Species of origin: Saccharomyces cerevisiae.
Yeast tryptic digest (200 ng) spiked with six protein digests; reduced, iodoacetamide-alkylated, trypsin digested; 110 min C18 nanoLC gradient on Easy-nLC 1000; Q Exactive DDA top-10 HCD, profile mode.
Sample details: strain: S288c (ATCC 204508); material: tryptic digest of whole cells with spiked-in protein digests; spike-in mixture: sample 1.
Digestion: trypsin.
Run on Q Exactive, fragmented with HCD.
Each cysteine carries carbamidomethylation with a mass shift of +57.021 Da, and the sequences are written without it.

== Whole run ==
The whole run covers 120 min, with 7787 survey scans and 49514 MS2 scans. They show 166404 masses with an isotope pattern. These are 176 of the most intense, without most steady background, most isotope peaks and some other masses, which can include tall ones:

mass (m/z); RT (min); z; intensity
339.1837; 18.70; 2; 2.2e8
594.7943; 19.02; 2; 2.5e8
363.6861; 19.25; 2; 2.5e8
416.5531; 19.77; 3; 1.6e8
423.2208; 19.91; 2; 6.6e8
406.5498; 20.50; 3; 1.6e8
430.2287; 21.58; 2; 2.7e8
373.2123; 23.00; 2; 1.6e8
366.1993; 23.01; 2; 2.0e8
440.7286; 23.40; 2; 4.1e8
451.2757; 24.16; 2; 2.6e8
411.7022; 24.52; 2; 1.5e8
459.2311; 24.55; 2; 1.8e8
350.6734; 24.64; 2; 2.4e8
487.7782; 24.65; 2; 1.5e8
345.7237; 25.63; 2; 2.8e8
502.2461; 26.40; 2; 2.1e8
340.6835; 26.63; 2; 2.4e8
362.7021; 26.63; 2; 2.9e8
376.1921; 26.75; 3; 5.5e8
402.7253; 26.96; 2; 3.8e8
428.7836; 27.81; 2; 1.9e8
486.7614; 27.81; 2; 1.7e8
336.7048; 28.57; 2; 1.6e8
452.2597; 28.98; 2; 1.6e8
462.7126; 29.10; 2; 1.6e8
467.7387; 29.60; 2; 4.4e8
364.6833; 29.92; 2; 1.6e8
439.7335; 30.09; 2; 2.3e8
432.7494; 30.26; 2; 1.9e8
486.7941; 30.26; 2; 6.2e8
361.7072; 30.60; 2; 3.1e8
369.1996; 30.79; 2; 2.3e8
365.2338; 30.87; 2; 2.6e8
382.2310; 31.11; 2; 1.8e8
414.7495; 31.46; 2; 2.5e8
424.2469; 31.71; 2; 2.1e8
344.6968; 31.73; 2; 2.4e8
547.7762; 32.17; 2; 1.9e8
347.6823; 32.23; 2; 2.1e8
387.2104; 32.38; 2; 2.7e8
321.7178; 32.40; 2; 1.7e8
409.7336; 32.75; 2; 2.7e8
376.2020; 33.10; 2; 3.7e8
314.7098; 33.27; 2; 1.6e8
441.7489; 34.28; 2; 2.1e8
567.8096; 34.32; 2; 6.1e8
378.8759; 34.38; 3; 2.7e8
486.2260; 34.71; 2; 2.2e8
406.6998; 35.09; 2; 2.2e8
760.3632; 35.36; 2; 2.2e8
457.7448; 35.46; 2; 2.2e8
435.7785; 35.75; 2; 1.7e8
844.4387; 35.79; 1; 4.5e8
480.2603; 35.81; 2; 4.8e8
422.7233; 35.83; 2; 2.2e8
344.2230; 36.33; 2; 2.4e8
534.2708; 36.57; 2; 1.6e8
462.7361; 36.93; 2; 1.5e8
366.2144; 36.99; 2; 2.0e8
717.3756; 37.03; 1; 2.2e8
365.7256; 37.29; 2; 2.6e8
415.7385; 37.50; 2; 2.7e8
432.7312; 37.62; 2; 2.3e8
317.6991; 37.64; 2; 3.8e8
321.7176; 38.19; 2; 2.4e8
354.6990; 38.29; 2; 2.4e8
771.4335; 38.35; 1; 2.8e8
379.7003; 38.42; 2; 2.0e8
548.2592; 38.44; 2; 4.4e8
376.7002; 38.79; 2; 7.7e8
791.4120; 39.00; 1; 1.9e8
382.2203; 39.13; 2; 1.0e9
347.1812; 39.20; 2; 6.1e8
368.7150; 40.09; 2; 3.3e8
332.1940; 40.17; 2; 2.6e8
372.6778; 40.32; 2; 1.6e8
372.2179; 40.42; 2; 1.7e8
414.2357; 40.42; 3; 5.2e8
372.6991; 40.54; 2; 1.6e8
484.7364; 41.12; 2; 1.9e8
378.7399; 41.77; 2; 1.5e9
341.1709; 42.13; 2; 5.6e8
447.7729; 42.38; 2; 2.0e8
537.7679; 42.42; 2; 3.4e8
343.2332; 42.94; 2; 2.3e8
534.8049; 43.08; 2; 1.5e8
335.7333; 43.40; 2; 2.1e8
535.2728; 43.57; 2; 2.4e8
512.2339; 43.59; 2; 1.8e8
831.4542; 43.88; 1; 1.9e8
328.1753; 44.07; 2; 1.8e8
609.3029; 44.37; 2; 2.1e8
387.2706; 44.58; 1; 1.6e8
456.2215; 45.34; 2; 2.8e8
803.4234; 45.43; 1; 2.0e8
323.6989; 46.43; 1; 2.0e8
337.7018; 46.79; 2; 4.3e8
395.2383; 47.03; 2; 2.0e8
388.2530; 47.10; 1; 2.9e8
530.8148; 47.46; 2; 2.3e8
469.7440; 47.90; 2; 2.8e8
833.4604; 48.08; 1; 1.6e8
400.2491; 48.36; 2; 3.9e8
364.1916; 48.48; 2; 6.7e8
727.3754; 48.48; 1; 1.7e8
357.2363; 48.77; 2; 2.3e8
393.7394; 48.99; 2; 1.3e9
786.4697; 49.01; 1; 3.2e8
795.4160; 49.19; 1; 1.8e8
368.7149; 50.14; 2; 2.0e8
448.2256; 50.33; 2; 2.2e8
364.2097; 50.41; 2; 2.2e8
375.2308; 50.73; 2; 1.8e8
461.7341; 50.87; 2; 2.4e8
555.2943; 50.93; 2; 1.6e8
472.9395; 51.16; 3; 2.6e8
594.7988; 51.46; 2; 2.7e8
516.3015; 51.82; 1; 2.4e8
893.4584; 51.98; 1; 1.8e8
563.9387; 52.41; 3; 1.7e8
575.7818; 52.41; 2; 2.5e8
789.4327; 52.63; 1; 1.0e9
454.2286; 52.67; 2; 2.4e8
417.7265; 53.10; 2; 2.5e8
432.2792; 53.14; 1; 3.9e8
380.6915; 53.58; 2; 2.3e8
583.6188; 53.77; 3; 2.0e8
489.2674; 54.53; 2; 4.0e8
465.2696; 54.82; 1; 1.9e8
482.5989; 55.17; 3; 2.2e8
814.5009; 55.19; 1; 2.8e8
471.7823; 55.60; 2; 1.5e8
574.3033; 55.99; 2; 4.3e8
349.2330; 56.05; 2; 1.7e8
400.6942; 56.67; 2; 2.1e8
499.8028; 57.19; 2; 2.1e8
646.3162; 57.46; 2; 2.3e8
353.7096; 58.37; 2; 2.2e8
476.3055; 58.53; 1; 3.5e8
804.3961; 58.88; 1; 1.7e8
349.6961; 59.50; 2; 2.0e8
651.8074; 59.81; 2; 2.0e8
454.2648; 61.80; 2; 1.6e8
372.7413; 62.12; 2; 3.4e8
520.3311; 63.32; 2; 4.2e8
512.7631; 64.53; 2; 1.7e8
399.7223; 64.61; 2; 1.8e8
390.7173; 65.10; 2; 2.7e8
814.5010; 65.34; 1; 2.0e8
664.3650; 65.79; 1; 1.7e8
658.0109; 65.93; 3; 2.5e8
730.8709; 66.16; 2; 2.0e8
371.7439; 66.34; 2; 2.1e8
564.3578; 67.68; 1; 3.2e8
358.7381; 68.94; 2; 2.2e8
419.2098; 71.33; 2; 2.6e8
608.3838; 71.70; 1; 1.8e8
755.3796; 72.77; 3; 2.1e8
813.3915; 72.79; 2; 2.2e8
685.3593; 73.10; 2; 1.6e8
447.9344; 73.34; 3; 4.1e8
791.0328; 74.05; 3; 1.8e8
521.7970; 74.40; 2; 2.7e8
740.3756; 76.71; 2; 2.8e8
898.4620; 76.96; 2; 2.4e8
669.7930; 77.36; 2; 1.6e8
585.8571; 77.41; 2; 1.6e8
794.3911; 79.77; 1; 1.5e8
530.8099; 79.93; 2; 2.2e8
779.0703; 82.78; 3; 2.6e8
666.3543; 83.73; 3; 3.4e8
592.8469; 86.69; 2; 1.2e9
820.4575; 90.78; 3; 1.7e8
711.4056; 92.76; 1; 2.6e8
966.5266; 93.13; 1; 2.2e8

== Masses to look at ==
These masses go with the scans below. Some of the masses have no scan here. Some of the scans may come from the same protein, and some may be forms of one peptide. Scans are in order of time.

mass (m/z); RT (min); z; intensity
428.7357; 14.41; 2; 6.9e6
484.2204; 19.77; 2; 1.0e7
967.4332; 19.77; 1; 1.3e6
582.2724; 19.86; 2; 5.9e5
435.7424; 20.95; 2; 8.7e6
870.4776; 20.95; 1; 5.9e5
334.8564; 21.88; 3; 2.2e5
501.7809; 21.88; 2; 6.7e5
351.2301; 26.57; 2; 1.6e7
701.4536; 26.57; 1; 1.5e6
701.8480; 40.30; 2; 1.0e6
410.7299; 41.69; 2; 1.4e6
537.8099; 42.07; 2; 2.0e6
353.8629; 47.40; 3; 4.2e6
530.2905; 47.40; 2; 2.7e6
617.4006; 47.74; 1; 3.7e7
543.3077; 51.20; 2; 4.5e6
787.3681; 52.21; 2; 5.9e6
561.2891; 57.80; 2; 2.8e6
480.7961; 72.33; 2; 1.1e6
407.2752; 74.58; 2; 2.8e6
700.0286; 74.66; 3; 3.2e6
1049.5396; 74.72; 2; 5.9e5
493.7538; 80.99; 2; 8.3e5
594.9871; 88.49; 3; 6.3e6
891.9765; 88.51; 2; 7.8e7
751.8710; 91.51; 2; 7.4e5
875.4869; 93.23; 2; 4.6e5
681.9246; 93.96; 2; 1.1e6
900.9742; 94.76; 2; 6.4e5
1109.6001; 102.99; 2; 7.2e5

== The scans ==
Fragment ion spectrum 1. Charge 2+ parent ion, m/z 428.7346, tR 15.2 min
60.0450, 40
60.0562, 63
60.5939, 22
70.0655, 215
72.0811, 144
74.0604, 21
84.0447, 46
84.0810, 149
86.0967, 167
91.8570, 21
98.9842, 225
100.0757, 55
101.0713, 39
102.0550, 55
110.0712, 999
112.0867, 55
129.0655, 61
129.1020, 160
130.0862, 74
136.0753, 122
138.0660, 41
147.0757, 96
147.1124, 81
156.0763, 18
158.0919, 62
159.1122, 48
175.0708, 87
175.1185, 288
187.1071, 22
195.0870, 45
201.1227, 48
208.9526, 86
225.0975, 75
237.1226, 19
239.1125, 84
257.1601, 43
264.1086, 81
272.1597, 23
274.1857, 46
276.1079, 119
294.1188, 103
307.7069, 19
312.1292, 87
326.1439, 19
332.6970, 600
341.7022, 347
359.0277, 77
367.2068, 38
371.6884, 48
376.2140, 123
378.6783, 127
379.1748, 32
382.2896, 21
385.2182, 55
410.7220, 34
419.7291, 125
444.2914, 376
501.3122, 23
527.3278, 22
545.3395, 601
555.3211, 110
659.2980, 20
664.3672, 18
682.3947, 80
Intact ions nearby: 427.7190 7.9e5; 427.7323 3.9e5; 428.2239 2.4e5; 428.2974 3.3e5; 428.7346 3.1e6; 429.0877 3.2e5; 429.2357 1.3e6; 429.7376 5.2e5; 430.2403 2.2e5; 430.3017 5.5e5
Top hit: no reliable match

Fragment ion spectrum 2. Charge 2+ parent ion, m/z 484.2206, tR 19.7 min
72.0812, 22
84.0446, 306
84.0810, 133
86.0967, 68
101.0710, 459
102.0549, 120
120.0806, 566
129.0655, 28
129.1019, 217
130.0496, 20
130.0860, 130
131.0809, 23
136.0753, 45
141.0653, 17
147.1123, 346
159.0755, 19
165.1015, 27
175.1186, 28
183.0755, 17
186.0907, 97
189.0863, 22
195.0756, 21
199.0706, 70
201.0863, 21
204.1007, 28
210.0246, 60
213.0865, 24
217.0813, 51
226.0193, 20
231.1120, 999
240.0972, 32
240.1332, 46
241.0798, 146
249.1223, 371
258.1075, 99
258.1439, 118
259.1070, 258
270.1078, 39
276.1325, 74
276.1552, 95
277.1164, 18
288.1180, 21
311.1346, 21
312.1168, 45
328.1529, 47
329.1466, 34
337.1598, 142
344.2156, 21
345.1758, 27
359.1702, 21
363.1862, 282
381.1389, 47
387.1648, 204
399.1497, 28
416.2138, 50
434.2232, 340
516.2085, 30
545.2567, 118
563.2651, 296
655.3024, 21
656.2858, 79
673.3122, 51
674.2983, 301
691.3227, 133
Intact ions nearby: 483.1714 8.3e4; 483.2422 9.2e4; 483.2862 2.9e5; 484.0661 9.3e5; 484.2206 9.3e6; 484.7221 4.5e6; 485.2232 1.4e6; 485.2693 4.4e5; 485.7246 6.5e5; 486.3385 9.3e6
Top hit: EFQEASEK
Est. probability: 99%
Protein: Tyrosine--tRNA ligase, cytoplasmic (TYS1, P36421)
Interpreted peaks: {"E-H2O immonium": 84.0446, "K-NH3 immonium": 84.0810, "Q immonium": 101.0710, "a1": 102.0549, "F immonium": 120.0806, "y1-H2O": 129.1019, "y1-NH3": 130.0860, "int AS-CO": 131.0809, "int AS-H2O": 141.0653, "y1": 147.1123, "int AS": 159.0755, "int EA-H2O": 183.0755, "int SE-CO": 189.0863, "int SE-H2O": 199.0706, "int EA": 201.0863, "int SE": 217.0813, "int QE-H2O": 240.0972, "a2": 249.1223, "int QE": 258.1075, "y2-H2O": 258.1439, "b2-H2O": 259.1070, "int EAS-H2O": 270.1078, "int FQ": 276.1325, "y2": 276.1552, "b2": 277.1164, "int EAS": 288.1180, "int QEA-H2O": 311.1346, "int QEA": 329.1466, "y6-H2O^2": 337.1598, "y3-H2O": 345.1758, "y3": 363.1862, "b3-H2O": 387.1648, "y4-H2O": 416.2138, "y4": 434.2232, "b4-H2O": 516.2085, "y5-H2O": 545.2567, "y5": 563.2651, "y6-H2O": 673.3122, "y6-NH3": 674.2983, "y6": 691.3227}

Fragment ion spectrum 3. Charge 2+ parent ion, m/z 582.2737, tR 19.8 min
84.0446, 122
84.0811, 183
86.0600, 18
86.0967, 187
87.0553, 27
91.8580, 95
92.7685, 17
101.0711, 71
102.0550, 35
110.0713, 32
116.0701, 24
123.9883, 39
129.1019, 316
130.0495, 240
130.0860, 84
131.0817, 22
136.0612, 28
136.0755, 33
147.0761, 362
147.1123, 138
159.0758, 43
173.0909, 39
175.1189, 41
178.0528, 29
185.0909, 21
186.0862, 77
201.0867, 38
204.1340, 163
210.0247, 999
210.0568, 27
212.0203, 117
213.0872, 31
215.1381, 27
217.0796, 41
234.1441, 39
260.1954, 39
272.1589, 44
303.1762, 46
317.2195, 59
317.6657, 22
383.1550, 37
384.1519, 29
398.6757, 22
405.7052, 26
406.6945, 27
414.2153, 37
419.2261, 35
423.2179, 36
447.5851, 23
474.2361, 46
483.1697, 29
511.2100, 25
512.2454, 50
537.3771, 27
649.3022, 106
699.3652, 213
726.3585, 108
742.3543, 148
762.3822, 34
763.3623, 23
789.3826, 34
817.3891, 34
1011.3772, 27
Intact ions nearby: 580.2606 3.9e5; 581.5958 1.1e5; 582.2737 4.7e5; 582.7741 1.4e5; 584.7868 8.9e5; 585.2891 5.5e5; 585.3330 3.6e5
Top hit: TDGQIHSYSR
Est. probability: 90%
Protein: Proteasome activator BLM10 (BLM10, P43583)
Interpreted peaks: {"Q-NH3 immonium": 84.0446, "L/I immonium": 86.0967, "Q immonium": 101.0711, "H immonium": 110.0713, "Y immonium": 136.0755, "y1": 175.1189, "b2": 217.0796, "b4-H2O": 384.1519, "y8^2": 474.2361, "y4": 512.2454, "y5": 649.3022, "y6": 762.3822}

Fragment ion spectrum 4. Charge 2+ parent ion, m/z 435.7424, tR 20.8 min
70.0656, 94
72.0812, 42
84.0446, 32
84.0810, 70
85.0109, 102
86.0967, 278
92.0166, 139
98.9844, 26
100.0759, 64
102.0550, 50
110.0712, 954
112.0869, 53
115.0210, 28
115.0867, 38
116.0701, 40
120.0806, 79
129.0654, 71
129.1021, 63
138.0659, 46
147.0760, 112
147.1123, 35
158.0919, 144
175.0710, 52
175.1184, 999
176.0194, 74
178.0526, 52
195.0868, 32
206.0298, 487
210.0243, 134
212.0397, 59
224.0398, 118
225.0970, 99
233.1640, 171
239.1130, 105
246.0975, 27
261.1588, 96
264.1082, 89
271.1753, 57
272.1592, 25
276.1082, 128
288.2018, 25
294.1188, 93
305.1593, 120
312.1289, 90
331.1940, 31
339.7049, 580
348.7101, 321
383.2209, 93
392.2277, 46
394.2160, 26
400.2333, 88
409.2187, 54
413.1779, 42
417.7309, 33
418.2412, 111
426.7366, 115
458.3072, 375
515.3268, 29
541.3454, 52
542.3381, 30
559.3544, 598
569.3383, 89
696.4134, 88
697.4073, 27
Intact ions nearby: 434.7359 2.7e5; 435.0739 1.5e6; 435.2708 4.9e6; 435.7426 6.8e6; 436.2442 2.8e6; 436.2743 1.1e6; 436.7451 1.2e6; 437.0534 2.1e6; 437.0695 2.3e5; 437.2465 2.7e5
Top hit: SSHTGLIR
Est. probability: 99%
Protein: Small ribosomal subunit protein uS14A (RPS29A, P41057)
Interpreted peaks: {"L/I immonium": 86.0967, "H immonium": 110.0712, "R-NH3 immonium": 112.0869, "a2": 147.0760, "y1-NH3": 158.0919, "b2": 175.0710, "y1": 175.1184, "int SH": 225.0970, "int HT": 239.1130, "y2-NH3": 271.1753, "int TGL": 272.1592, "y2": 288.2018, "b3-H2O": 294.1188, "b3": 312.1289, "y6-H2O^2": 339.7049, "y6^2": 348.7101, "y7-H2O^2": 383.2209, "y7^2": 392.2277, "int HTGL": 409.2187, "b4": 413.1779, "prec-H2O^2": 426.7366, "y4": 458.3072, "y5-H2O": 541.3454, "y5": 559.3544, "y6": 696.4134}

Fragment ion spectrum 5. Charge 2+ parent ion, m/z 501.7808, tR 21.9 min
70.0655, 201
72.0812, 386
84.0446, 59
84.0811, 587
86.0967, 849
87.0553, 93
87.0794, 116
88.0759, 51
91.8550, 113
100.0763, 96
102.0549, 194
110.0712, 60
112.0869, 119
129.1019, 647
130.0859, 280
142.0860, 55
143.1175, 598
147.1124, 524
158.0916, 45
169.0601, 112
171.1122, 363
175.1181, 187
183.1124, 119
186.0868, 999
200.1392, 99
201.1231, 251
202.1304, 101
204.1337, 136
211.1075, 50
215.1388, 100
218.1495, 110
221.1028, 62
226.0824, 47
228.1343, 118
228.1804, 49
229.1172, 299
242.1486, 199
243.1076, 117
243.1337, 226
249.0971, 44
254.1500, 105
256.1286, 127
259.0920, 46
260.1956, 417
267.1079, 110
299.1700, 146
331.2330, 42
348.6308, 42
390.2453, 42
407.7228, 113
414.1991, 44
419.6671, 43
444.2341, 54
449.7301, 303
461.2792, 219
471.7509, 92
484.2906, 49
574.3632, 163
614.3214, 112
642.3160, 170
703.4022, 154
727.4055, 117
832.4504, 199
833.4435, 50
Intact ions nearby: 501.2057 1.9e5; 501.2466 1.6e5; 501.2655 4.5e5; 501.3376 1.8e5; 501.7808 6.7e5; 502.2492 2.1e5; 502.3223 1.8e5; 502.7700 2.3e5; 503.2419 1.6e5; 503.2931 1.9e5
Top hit: AVEEIASRK
Est. probability: 95%
Protein: Protein SLY1 (SLY1, P22213)
Interpreted peaks: {"V immonium": 72.0812, "E-H2O immonium": 84.0446, "K-NH3 immonium": 84.0811, "L/I immonium": 86.0967, "E immonium": 102.0549, "R-NH3 immonium": 112.0869, "y1-H2O": 129.1019, "y1-NH3": 130.0859, "a2": 143.1175, "y1": 147.1124, "b2": 171.1122, "y3": 390.2453, "y7-H2O^2": 407.7228, "y4": 461.2792, "y5": 574.3632, "y6": 703.4022, "y7": 832.4504}

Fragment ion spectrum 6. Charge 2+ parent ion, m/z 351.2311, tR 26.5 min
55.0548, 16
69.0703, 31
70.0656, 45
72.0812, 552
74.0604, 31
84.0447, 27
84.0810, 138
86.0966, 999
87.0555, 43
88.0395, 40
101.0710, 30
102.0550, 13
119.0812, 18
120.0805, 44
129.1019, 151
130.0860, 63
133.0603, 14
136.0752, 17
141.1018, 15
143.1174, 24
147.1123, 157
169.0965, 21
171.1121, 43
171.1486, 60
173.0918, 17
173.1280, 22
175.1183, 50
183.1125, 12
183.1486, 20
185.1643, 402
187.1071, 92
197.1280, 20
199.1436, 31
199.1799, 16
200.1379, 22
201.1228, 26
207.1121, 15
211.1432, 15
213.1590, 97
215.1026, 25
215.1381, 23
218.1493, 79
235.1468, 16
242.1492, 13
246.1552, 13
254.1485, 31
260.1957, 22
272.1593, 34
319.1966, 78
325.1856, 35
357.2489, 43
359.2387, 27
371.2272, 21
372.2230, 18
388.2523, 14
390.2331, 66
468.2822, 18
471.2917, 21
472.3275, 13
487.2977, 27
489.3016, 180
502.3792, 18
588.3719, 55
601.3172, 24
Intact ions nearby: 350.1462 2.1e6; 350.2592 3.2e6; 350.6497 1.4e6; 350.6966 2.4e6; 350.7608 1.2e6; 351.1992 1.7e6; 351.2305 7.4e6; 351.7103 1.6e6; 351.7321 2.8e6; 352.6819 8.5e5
Top hit: IVVATAK
Est. probability: 95%
Protein: Multifunctional protein URA2 (URA2, P07259)
Interpreted peaks: {"V immonium": 72.0812, "T immonium": 74.0604, "K-NH3 immonium": 84.0810, "L/I immonium": 86.0966, "y1-H2O": 129.1019, "y1-NH3": 130.0860, "int VA-CO": 143.1174, "y1": 147.1123, "int VA": 171.1121, "int VV-CO": 171.1486, "int AT": 173.0918, "a2": 185.1643, "y4-NH3^2": 187.1071, "int VV": 199.1436, "y2-H2O": 200.1379, "y2-NH3": 201.1228, "b2": 213.1590, "y2": 218.1493, "int VAT-H2O": 254.1485, "int VAT": 272.1593, "y3": 319.1966, "int VVAT": 371.2272, "y4-H2O": 372.2230, "y4": 390.2331, "y5-H2O": 471.2917, "y5": 489.3016, "y6": 588.3719}

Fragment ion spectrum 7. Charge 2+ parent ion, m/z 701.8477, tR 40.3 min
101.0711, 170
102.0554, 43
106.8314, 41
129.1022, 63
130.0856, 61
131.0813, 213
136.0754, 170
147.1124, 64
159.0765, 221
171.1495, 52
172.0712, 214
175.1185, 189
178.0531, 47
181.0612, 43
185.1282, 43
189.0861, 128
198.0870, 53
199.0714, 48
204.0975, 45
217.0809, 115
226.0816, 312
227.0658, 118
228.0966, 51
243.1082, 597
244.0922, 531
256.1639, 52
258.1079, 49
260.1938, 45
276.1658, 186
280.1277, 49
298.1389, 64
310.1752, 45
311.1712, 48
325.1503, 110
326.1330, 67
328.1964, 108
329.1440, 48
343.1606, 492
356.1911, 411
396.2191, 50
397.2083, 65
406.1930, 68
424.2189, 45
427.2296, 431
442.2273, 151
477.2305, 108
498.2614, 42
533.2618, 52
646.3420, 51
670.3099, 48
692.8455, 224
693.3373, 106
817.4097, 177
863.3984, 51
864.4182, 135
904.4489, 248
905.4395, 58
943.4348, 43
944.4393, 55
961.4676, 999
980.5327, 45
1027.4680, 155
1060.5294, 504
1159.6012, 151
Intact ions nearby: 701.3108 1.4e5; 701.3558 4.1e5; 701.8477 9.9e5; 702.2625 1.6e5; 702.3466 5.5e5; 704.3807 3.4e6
Top hit: QDVVGSGNLQETR
Est. probability: 99%
Protein: Pre-mRNA-splicing factor CWC15 (CWC15, Q03772)
Interpreted peaks: {"a1": 101.0711, "E immonium": 102.0554, "int GN": 172.0712, "y1": 175.1185, "b2-H2O": 226.0816, "b2-NH3": 227.0658, "b2": 244.0922, "int VVG": 256.1639, "int QE": 258.1079, "y2": 276.1658, "b3-H2O": 325.1503, "b3-NH3": 326.1330, "b3": 343.1606, "int NLQ": 356.1911, "b4-H2O": 424.2189, "b4": 442.2273, "y4": 533.2618, "y5": 646.3420, "prec-H2O^2": 692.8455, "prec-NH3^2": 693.3373, "y7": 817.4097, "y8": 904.4489, "y9-NH3": 944.4393, "y9": 961.4676, "y10": 1060.5294, "y11": 1159.6012}

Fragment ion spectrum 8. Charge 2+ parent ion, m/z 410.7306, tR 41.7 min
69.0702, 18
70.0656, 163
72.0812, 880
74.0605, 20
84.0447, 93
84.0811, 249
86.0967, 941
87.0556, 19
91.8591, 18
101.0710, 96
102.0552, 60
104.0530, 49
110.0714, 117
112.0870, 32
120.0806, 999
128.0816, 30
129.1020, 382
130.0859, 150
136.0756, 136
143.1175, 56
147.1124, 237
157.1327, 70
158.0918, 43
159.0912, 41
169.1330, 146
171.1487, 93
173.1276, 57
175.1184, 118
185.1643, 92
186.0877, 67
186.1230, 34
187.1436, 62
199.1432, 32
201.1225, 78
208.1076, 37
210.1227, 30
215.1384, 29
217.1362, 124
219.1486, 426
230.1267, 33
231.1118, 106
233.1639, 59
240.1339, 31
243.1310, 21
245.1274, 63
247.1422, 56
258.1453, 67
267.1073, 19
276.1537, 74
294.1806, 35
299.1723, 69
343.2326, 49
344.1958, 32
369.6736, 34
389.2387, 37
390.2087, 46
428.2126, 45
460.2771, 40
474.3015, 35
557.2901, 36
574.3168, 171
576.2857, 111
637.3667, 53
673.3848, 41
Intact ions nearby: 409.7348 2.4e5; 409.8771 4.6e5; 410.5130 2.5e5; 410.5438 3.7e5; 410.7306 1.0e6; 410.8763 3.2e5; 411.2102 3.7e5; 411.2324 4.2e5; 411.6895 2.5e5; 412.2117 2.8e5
Top hit: FVNALEK
Est. probability: 99%
Protein: Serine/threonine-protein phosphatase 4 regulatory subunit 2 (PSY4, P38193)
Interpreted peaks: {"V immonium": 72.0812, "E-H2O immonium": 84.0447, "K-NH3 immonium": 84.0811, "L/I immonium": 86.0967, "N immonium": 87.0556, "E immonium": 102.0552, "F immonium": 120.0806, "y1-H2O": 129.1020, "y1-NH3": 130.0859, "y1": 147.1124, "int NA-CO": 158.0918, "int NA": 186.0877, "int LE-CO": 215.1384, "a2": 219.1486, "int LE": 243.1310, "b2": 247.1422, "y2-H2O": 258.1453, "y2": 276.1537, "int NAL": 299.1723, "y3": 389.2387, "int NALE": 428.2126, "y4": 460.2771, "y5-NH3": 557.2901, "y5": 574.3168, "y6": 673.3848}

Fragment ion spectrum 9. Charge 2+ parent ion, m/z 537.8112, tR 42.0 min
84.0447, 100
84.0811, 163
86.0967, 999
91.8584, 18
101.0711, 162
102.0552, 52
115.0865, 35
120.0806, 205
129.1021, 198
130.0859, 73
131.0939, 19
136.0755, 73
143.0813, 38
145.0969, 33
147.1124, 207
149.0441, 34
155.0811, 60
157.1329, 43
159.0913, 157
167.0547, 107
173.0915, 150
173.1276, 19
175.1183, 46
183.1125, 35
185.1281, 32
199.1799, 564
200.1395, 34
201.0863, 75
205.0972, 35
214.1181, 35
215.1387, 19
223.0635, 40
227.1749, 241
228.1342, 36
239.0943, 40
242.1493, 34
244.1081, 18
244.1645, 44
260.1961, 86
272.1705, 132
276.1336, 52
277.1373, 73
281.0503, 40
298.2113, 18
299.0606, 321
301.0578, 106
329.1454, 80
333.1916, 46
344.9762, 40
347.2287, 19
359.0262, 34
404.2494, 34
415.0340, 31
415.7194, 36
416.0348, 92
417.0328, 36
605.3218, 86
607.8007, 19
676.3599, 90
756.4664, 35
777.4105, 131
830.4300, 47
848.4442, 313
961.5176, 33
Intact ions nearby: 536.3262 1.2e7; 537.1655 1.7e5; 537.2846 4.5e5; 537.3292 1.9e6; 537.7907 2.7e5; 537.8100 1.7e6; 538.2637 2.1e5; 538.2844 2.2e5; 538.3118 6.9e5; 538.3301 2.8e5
Top hit: LLATASNGSLK
Est. probability: 99%
Protein: U3 small nucleolar RNA-associated protein 12 (DIP2, Q12220)
Interpreted peaks: {"K-NH3 immonium": 84.0811, "L/I immonium": 86.0967, "y1-H2O": 129.1021, "y1-NH3": 130.0859, "int AT-CO": 145.0969, "y1": 147.1124, "int AT-H2O": 155.0811, "int LA-CO": 157.1329, "int AT": 173.0915, "int LA": 185.1281, "a2": 199.1799, "b2": 227.1749, "y2": 260.1961, "b3": 298.2113, "y3": 347.2287, "y4": 404.2494, "y9-H2O^2": 415.7194, "y6": 605.3218, "y7": 676.3599, "y8": 777.4105, "y9-H2O": 830.4300, "y9": 848.4442}

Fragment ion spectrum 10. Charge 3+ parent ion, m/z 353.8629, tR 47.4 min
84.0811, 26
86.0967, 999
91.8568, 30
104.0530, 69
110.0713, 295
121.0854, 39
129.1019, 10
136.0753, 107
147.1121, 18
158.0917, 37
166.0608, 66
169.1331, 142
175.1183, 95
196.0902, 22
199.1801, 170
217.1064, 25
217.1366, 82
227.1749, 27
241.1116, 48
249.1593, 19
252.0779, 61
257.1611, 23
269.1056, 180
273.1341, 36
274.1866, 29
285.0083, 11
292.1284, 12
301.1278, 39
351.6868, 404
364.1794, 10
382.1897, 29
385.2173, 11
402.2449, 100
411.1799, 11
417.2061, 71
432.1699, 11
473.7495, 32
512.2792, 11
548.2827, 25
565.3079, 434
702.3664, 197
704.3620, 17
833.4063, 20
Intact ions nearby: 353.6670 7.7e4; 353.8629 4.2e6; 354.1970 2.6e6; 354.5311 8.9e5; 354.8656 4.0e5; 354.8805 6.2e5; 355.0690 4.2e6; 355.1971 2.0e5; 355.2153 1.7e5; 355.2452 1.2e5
Top hit: LLMHYQVR
Est. probability: 99%
Protein: Multifunctional protein URA2 (URA2, P07259)
Interpreted peaks: {"L/I immonium": 86.0967, "M immonium": 104.0530, "H immonium": 110.0713, "Y immonium": 136.0753, "y1-NH3": 158.0917, "y1": 175.1183, "a2": 199.1801, "b2": 227.1749, "int MH-CO": 241.1116, "y2-NH3": 257.1611, "int MH": 269.1056, "int HY-CO": 273.1341, "y2": 274.1866, "int YQ": 292.1284, "int HY": 301.1278, "y5^2": 351.6868, "int LMH": 382.1897, "y3-NH3": 385.2173, "y3": 402.2449, "y6^2": 417.2061, "int MHY": 432.1699, "y7^2": 473.7495, "y4-NH3": 548.2827, "y4": 565.3079, "y5": 702.3664, "y6": 833.4063}

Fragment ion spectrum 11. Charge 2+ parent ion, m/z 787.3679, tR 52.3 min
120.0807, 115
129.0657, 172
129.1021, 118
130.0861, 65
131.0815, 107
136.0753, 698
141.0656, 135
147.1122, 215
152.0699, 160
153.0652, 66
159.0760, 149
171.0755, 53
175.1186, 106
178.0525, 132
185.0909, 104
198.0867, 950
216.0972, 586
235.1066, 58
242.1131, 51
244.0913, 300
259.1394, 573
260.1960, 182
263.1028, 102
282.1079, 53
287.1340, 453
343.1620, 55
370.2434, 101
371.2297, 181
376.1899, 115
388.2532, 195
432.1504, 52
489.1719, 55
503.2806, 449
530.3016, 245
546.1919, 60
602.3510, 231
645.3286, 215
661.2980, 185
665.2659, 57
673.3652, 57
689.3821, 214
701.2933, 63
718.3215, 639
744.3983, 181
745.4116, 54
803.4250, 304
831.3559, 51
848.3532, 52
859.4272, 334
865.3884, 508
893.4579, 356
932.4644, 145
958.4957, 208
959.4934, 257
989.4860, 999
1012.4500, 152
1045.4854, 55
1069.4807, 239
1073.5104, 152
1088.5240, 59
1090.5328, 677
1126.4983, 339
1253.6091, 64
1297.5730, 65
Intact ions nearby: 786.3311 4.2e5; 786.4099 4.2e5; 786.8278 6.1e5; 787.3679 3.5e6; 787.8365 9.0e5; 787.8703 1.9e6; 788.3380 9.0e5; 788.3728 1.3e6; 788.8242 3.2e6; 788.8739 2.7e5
Top hit: none found

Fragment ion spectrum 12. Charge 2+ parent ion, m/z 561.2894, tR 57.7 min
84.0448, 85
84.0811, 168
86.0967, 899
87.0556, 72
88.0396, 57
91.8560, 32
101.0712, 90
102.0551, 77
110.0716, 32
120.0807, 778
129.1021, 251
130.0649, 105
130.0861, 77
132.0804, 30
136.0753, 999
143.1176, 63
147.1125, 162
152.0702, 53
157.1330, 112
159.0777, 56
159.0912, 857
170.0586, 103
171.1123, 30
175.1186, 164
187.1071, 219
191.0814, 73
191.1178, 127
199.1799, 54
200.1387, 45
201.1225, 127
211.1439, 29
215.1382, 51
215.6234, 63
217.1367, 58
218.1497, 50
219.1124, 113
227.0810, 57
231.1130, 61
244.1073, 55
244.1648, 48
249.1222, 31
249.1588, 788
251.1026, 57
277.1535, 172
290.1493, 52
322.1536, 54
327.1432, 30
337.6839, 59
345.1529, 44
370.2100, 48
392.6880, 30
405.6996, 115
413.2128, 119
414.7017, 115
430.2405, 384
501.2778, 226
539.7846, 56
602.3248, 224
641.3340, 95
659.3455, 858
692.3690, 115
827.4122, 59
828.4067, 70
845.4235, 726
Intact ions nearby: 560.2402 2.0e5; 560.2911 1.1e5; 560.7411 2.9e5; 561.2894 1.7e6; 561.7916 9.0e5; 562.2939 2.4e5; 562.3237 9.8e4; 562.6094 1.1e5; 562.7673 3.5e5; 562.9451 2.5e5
Top hit: LYWGTAPTGR
Est. probability: 99%
Protein: Tyrosine--tRNA ligase, cytoplasmic (TYS1, P36421)
Interpreted peaks: {"L/I immonium": 86.0967, "Y immonium": 136.0753, "int GT": 159.0777, "W immonium": 159.0912, "y1": 175.1186, "int WG": 244.1073, "a2": 249.1588, "b2": 277.1535, "int WGT-H2O": 327.1432, "int WGT": 345.1529, "y4-NH3": 413.2128, "y8-NH3^2": 414.7017, "y4": 430.2405, "y5": 501.2778, "y6": 602.3248, "y7-H2O": 641.3340, "y7": 659.3455, "y8-H2O": 827.4122, "y8": 845.4235}

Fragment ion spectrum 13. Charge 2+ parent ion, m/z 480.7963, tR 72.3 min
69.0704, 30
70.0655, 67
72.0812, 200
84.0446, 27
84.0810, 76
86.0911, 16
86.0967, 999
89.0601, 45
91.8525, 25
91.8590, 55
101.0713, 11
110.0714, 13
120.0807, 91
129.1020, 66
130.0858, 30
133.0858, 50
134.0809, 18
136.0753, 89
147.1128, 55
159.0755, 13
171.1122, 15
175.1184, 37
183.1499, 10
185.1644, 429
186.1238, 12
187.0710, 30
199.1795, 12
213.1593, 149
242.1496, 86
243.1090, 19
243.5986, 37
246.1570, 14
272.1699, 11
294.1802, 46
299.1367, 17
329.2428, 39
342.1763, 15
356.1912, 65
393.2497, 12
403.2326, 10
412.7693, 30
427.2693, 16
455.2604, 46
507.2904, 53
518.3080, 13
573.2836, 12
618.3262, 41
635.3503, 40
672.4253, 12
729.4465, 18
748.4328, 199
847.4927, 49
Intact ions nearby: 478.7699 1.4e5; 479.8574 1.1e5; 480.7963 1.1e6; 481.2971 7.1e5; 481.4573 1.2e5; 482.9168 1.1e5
Top hit: IVLQNVFK
Est. probability: 99%
Protein: Mediator of RNA polymerase II transcription subunit 1 (MED1, Q12321)
Interpreted peaks: {"V immonium": 72.0812, "Q-NH3 immonium": 84.0446, "K-NH3 immonium": 84.0810, "L/I immonium": 86.0967, "Q immonium": 101.0713, "F immonium": 120.0807, "y1-H2O": 129.1020, "y1-NH3": 130.0858, "y1": 147.1128, "a2": 185.1644, "b2": 213.1593, "int LQ": 242.1496, "int QN": 243.1090, "y2": 294.1802, "int QNV": 342.1763, "int LQN": 356.1912, "y3": 393.2497, "int VLQN": 455.2604, "y4": 507.2904, "y5-NH3": 618.3262, "y5": 635.3503, "y6": 748.4328, "y7": 847.4927}

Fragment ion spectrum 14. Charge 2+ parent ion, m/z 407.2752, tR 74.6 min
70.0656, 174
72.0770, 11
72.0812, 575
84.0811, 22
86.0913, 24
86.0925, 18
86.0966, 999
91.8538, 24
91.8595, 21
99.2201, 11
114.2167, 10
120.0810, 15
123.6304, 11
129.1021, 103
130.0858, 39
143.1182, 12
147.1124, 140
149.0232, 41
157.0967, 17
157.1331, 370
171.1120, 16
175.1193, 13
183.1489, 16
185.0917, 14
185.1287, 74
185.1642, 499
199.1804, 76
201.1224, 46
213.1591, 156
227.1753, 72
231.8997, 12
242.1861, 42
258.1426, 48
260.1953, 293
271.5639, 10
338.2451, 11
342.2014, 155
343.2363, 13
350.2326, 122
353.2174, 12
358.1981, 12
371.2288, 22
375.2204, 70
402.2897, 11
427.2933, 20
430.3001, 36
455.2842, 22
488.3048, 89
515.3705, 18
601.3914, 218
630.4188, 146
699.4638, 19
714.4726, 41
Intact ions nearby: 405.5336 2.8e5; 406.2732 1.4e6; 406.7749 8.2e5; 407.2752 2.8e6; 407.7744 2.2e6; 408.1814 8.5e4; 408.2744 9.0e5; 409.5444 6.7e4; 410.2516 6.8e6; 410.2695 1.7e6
Top hit: VLILDIK
Est. probability: 99%
Protein: Protein SLY1 (SLY1, P22213)
Interpreted peaks: {"V immonium": 72.0812, "K-NH3 immonium": 84.0811, "L/I immonium": 86.0966, "y1-H2O": 129.1021, "y1-NH3": 130.0858, "y1": 147.1124, "a2": 185.1642, "int LI-CO": 199.1804, "b2": 213.1591, "int LI": 227.1753, "y2-H2O": 242.1861, "y2": 260.1953, "int ILD": 342.2014, "y3-NH3": 358.1981, "y3": 375.2204, "int LILD": 455.2842, "y4": 488.3048, "y5": 601.3914, "y6": 714.4726}

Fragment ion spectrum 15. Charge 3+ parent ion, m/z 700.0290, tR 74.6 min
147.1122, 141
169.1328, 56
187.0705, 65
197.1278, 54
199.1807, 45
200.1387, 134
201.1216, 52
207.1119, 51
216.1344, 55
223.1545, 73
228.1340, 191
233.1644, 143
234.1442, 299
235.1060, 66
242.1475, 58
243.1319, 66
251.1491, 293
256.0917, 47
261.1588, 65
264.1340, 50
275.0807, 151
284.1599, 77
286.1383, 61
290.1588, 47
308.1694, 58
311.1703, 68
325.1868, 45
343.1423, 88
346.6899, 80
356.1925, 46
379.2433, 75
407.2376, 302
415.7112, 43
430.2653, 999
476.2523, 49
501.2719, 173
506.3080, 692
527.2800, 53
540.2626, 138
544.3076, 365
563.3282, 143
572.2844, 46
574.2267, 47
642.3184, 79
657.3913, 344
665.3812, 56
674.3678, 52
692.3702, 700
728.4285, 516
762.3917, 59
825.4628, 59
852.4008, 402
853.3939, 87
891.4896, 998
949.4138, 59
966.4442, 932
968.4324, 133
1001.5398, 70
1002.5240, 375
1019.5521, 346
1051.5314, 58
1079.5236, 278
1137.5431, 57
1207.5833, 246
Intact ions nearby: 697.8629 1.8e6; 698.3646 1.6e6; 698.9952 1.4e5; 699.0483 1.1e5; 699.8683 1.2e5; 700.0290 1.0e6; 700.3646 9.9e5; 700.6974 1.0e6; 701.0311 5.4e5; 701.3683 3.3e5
Top hit: HLGVVGECNIQYALNPVSK
Est. probability: 99%
Protein: Multifunctional protein URA2 (URA2, P07259)
Interpreted peaks: {"y1": 147.1122, "int PV-CO": 169.1328, "int GE": 187.0705, "int PV": 197.1278, "int NI-CO": 200.1387, "int YA-CO": 207.1119, "y2-H2O": 216.1344, "a2": 223.1545, "int NI": 228.1340, "y2": 234.1442, "int YA": 235.1060, "int IQ": 242.1475, "b2": 251.1491, "int CN": 275.0807, "int PVS": 284.1599, "int VGE": 286.1383, "b3-H2O": 290.1588, "b3": 308.1694, "int NPV": 311.1703, "int LNP": 325.1868, "b7^2": 346.6899, "int NIQ": 356.1925, "a4": 379.2433, "b4": 407.2376, "y4": 430.2653, "int IQYA": 476.2523, "y9-H2O^2": 501.2719, "b5": 506.3080, "y5-NH3": 527.2800, "b10^2": 540.2626, "y5": 544.3076, "b6": 563.3282, "y6": 657.3913, "b7": 692.3702, "y7": 728.4285, "b8": 852.4008, "y8": 891.4896, "b9-NH3": 949.4138, "b9": 966.4442, "y9-H2O": 1001.5398, "y9-NH3": 1002.5240, "y9": 1019.5521, "a10": 1051.5314, "b10": 1079.5236, "b11": 1207.5833}

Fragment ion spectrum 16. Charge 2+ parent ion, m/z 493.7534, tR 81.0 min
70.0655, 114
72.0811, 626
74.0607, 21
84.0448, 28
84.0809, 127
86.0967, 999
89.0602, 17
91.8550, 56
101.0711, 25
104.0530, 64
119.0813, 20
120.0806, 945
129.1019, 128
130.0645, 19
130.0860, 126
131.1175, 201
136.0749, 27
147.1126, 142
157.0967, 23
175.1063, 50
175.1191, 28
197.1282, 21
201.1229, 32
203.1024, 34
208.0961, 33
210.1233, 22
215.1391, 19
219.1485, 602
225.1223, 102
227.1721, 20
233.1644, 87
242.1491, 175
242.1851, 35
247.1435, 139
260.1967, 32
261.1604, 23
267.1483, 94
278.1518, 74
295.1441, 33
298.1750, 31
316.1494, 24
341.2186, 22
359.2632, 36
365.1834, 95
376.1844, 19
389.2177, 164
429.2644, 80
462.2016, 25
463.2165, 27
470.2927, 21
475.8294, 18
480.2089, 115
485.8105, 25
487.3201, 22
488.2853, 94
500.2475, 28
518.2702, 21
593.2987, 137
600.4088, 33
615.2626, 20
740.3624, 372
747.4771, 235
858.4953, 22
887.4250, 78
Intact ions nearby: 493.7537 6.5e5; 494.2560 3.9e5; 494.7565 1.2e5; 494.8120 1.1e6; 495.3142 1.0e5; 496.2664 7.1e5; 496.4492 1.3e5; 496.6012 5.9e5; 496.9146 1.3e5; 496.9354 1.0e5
Top hit: VFFLDSMK
Est. probability: 99%
Protein: U3 small nucleolar RNA-associated protein 12 (DIP2, Q12220)
Interpreted peaks: {"V immonium": 72.0811, "K-NH3 immonium": 84.0809, "L/I immonium": 86.0967, "M immonium": 104.0530, "F immonium": 120.0806, "y1-H2O": 129.1019, "y1-NH3": 130.0860, "y1": 147.1126, "a2": 219.1485, "int FL-CO": 233.1644, "b2": 247.1435, "int FL": 261.1604, "int FF-CO": 267.1483, "y2": 278.1518, "int FF": 295.1441, "int LDS": 316.1494, "y3": 365.1834, "int FLD": 376.1844, "y4-H2O": 462.2016, "int FLDS": 463.2165, "y4": 480.2089, "y5": 593.2987, "y6": 740.3624, "y7": 887.4250}

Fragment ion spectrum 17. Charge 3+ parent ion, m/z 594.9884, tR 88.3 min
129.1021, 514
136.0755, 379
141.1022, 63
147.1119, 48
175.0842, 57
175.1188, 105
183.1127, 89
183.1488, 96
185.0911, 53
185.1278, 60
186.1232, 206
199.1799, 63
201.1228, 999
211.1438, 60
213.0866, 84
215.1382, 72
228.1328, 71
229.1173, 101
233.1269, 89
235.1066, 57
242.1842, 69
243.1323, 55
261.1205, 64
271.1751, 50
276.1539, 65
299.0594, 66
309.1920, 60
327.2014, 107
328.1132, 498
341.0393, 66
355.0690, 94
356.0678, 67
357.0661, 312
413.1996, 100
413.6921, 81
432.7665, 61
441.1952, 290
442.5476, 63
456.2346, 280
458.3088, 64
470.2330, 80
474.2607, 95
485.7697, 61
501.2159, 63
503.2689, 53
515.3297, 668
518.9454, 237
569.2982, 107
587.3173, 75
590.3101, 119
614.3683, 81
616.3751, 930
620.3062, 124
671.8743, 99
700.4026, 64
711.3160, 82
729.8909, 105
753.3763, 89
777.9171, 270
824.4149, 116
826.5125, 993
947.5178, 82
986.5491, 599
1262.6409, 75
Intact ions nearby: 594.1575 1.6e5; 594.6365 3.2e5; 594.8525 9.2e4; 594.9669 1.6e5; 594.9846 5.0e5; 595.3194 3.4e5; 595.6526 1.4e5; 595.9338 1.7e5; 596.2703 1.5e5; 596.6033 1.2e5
Top hit: DLPDDLKCPLTGGLLR
Est. probability: 90%
Protein: Protein MPE1 (MPE1, P35728)
Interpreted peaks: {"y1": 175.1188, "int LP-CO": 183.1488, "int PD-CO": 185.0911, "a2": 201.1228, "int LP": 211.1438, "int PD": 213.0866, "int LT": 215.1382, "int GGL": 228.1328, "b2": 229.1173, "int LK": 242.1842, "y2-NH3": 271.1751, "int PDD": 328.1132, "a4": 413.1996, "b4": 441.1952, "y4": 458.3088, "y5": 515.3297, "y14^3": 518.9454, "y11^2": 614.3683, "y6": 616.3751, "y12^2": 671.8743, "y14^2": 777.9171, "y8": 826.5125, "y9": 986.5491}

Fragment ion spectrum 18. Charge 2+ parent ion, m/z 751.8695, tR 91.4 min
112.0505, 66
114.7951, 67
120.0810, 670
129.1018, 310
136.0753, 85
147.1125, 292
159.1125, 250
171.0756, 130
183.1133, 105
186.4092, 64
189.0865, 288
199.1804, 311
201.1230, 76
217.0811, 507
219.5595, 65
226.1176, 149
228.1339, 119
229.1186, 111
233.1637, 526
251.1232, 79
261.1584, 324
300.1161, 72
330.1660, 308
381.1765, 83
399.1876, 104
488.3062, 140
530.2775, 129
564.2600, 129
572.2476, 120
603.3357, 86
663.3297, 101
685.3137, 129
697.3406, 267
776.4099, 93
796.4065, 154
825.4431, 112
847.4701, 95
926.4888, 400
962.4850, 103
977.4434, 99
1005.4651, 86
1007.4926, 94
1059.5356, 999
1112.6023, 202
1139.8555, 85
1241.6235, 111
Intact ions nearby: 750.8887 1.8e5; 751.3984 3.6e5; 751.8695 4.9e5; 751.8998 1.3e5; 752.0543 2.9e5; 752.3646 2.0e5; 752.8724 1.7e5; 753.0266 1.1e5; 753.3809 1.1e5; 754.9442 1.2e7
Top hit: TDLNPDMIDLLDK
Est. probability: 99%
Protein: Mitogen-activated protein kinase KSS1 (KSS1, P14681)
Interpreted peaks: {"y1-H2O": 129.1018, "y1": 147.1125, "a2": 189.0865, "b2": 217.0811, "b3": 330.1660, "y4": 488.3062, "y9^2": 530.2775, "y5": 603.3357, "y7": 847.4701, "y8": 962.4850, "y9": 1059.5356, "b11": 1241.6235}

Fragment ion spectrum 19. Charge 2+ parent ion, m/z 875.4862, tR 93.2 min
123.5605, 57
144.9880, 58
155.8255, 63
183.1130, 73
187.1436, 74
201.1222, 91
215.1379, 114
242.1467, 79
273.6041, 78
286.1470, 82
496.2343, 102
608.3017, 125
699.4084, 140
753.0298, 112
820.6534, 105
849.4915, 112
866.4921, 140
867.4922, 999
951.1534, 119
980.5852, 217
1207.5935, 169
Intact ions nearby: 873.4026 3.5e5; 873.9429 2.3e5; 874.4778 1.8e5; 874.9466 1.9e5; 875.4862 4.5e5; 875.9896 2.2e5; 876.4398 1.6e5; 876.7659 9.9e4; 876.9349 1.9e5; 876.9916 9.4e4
Top hit: QSSPLSAVIPAPENVLK
Est. probability: 60%
Protein: Transcriptional regulator MET31 (MET31, Q03081), if the peptide is right
Interpreted peaks: {"int LS-H2O": 183.1130, "int LS": 201.1222, "b5-NH3": 496.2343, "int PAPENV": 608.3017, "y6": 699.4084, "y8-H2O": 849.4915, "prec-H2O^2": 866.4921, "y8": 867.4922, "y9": 980.5852}

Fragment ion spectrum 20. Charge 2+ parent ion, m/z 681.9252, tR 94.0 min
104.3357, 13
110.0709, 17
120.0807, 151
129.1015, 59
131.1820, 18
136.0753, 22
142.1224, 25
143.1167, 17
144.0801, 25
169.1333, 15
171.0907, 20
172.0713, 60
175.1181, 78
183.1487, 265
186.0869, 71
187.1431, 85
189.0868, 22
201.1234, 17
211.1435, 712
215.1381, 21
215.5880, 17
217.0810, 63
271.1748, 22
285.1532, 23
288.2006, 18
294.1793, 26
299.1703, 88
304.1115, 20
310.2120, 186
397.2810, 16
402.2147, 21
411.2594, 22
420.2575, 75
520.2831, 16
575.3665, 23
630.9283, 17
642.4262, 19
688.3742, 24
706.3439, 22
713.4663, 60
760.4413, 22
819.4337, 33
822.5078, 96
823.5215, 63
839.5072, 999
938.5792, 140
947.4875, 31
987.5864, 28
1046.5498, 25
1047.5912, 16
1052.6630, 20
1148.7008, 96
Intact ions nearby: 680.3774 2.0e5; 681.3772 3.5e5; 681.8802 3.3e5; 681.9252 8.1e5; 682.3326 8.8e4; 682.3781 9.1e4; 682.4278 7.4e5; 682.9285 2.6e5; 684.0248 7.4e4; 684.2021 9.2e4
Top hit: LTPLVPNNLLLR
Est. probability: 90%
Protein: DNA polymerase alpha-associated DNA helicase A (HCS1, P34243)
Interpreted peaks: {"y1": 175.1181, "a2": 187.1431, "b2": 215.1381, "y2-NH3": 271.1748, "y2": 288.2006, "b3-H2O": 294.1793, "int PLV": 310.2120, "int TPLV": 411.2594, "y7^2": 420.2575, "y7": 839.5072, "y8": 938.5792, "y10": 1148.7008}

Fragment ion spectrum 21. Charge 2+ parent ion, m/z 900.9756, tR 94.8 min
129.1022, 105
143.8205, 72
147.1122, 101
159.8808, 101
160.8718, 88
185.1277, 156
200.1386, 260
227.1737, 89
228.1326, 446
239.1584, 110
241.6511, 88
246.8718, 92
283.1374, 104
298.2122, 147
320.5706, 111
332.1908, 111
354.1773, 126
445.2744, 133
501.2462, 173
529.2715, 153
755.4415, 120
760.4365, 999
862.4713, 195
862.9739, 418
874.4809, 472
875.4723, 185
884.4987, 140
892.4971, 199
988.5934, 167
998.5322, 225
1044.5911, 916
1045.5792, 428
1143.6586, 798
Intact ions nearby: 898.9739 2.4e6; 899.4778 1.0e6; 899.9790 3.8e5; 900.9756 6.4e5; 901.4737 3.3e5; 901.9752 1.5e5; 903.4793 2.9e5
Top hit: NLEDSVVGLNPQQFIK
Est. probability: 90%
Protein: Proteasome activator BLM10 (BLM10, P43583)
Interpreted peaks: {"y1-H2O": 129.1022, "y1": 147.1122, "a2": 200.1386, "b2": 228.1326, "int PQQ": 354.1773, "int PQQF": 501.2462, "y6": 760.4365, "y7": 874.4809, "y9": 1044.5911, "y10": 1143.6586}

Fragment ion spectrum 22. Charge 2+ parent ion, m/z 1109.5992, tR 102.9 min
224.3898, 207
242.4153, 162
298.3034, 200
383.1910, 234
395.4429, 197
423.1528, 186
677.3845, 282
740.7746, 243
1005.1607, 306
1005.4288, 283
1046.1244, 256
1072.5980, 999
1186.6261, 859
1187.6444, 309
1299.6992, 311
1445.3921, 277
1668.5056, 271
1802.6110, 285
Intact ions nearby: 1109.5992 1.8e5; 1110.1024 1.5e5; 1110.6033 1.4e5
Top hit: EEGIYTILINPNIATIQTSK
Est. probability: 60%
Protein: Multifunctional protein URA2 (URA2, P07259), if the peptide is right
Interpreted peaks: {"y6": 677.3845, "y10": 1072.5980, "y11": 1186.6261}

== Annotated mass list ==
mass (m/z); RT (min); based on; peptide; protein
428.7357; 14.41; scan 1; not assigned; -
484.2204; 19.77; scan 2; EFQEASEK; TYS1
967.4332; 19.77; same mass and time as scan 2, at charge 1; EFQEASEK; TYS1
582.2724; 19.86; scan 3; TDGQIHSYSR; BLM10
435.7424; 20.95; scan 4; SSHTGLIR; RPS29A
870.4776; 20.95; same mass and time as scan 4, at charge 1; SSHTGLIR; RPS29A
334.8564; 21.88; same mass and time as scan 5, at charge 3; AVEEIASRK; SLY1
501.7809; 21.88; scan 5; AVEEIASRK; SLY1
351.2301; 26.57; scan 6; IVVATAK; URA2
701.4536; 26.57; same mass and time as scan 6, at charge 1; IVVATAK; URA2
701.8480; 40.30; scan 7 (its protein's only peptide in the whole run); QDVVGSGNLQETR; CWC15 (rests on one peptide)
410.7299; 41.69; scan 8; FVNALEK; PSY4
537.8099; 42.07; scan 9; LLATASNGSLK; DIP2
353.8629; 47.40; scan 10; LLMHYQVR; URA2
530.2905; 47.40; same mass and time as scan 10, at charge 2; LLMHYQVR; URA2
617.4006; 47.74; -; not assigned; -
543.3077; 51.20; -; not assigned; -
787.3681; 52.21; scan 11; not assigned; -
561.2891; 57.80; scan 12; LYWGTAPTGR; TYS1
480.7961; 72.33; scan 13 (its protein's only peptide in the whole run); IVLQNVFK; MED1 (rests on one peptide)
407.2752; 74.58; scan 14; VLILDIK; SLY1
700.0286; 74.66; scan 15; HLGVVGECNIQYALNPVSK; URA2
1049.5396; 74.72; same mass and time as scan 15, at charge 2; HLGVVGECNIQYALNPVSK; URA2
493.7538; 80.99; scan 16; VFFLDSMK; DIP2
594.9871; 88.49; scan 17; DLPDDLKCPLTGGLLR; MPE1
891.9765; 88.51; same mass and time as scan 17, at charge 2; DLPDDLKCPLTGGLLR; MPE1
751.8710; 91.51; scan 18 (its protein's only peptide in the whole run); TDLNPDMIDLLDK; KSS1 (rests on one peptide)
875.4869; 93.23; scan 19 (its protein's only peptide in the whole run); QSSPLSAVIPAPENVLK (uncertain); MET31, if the peptide is right (rests on one peptide)
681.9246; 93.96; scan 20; LTPLVPNNLLLR; HCS1
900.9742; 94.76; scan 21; NLEDSVVGLNPQQFIK; BLM10
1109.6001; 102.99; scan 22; EEGIYTILINPNIATIQTSK (uncertain); URA2, if the peptide is right

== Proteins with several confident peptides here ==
- Scans 2 and 12: 2 peptides of Tyrosine--tRNA ligase, cytoplasmic (TYS1, P36421). These scans cover residues 42-51 and 346-353 of its 394 residues.
- Scans 3 and 21: 2 peptides of Proteasome activator BLM10 (BLM10, P43583). These scans cover residues 481-490 and 1858-1873 of its 2143 residues.
- Scans 5 and 14: 2 peptides of Protein SLY1 (SLY1, P22213). These scans cover residues 2-10 and 55-61 of its 666 residues.
- Scans 6, 10 and 15: 3 peptides of Multifunctional protein URA2 (URA2, P07259). These scans cover residues 701-719, 1229-1235 and 2080-2087 of its 2214 residues. Scan 22 may belong here too.
- Scans 9 and 16: 2 peptides of U3 small nucleolar RNA-associated protein 12 (DIP2, Q12220). These scans cover residues 405-415 and 557-564 of its 943 residues.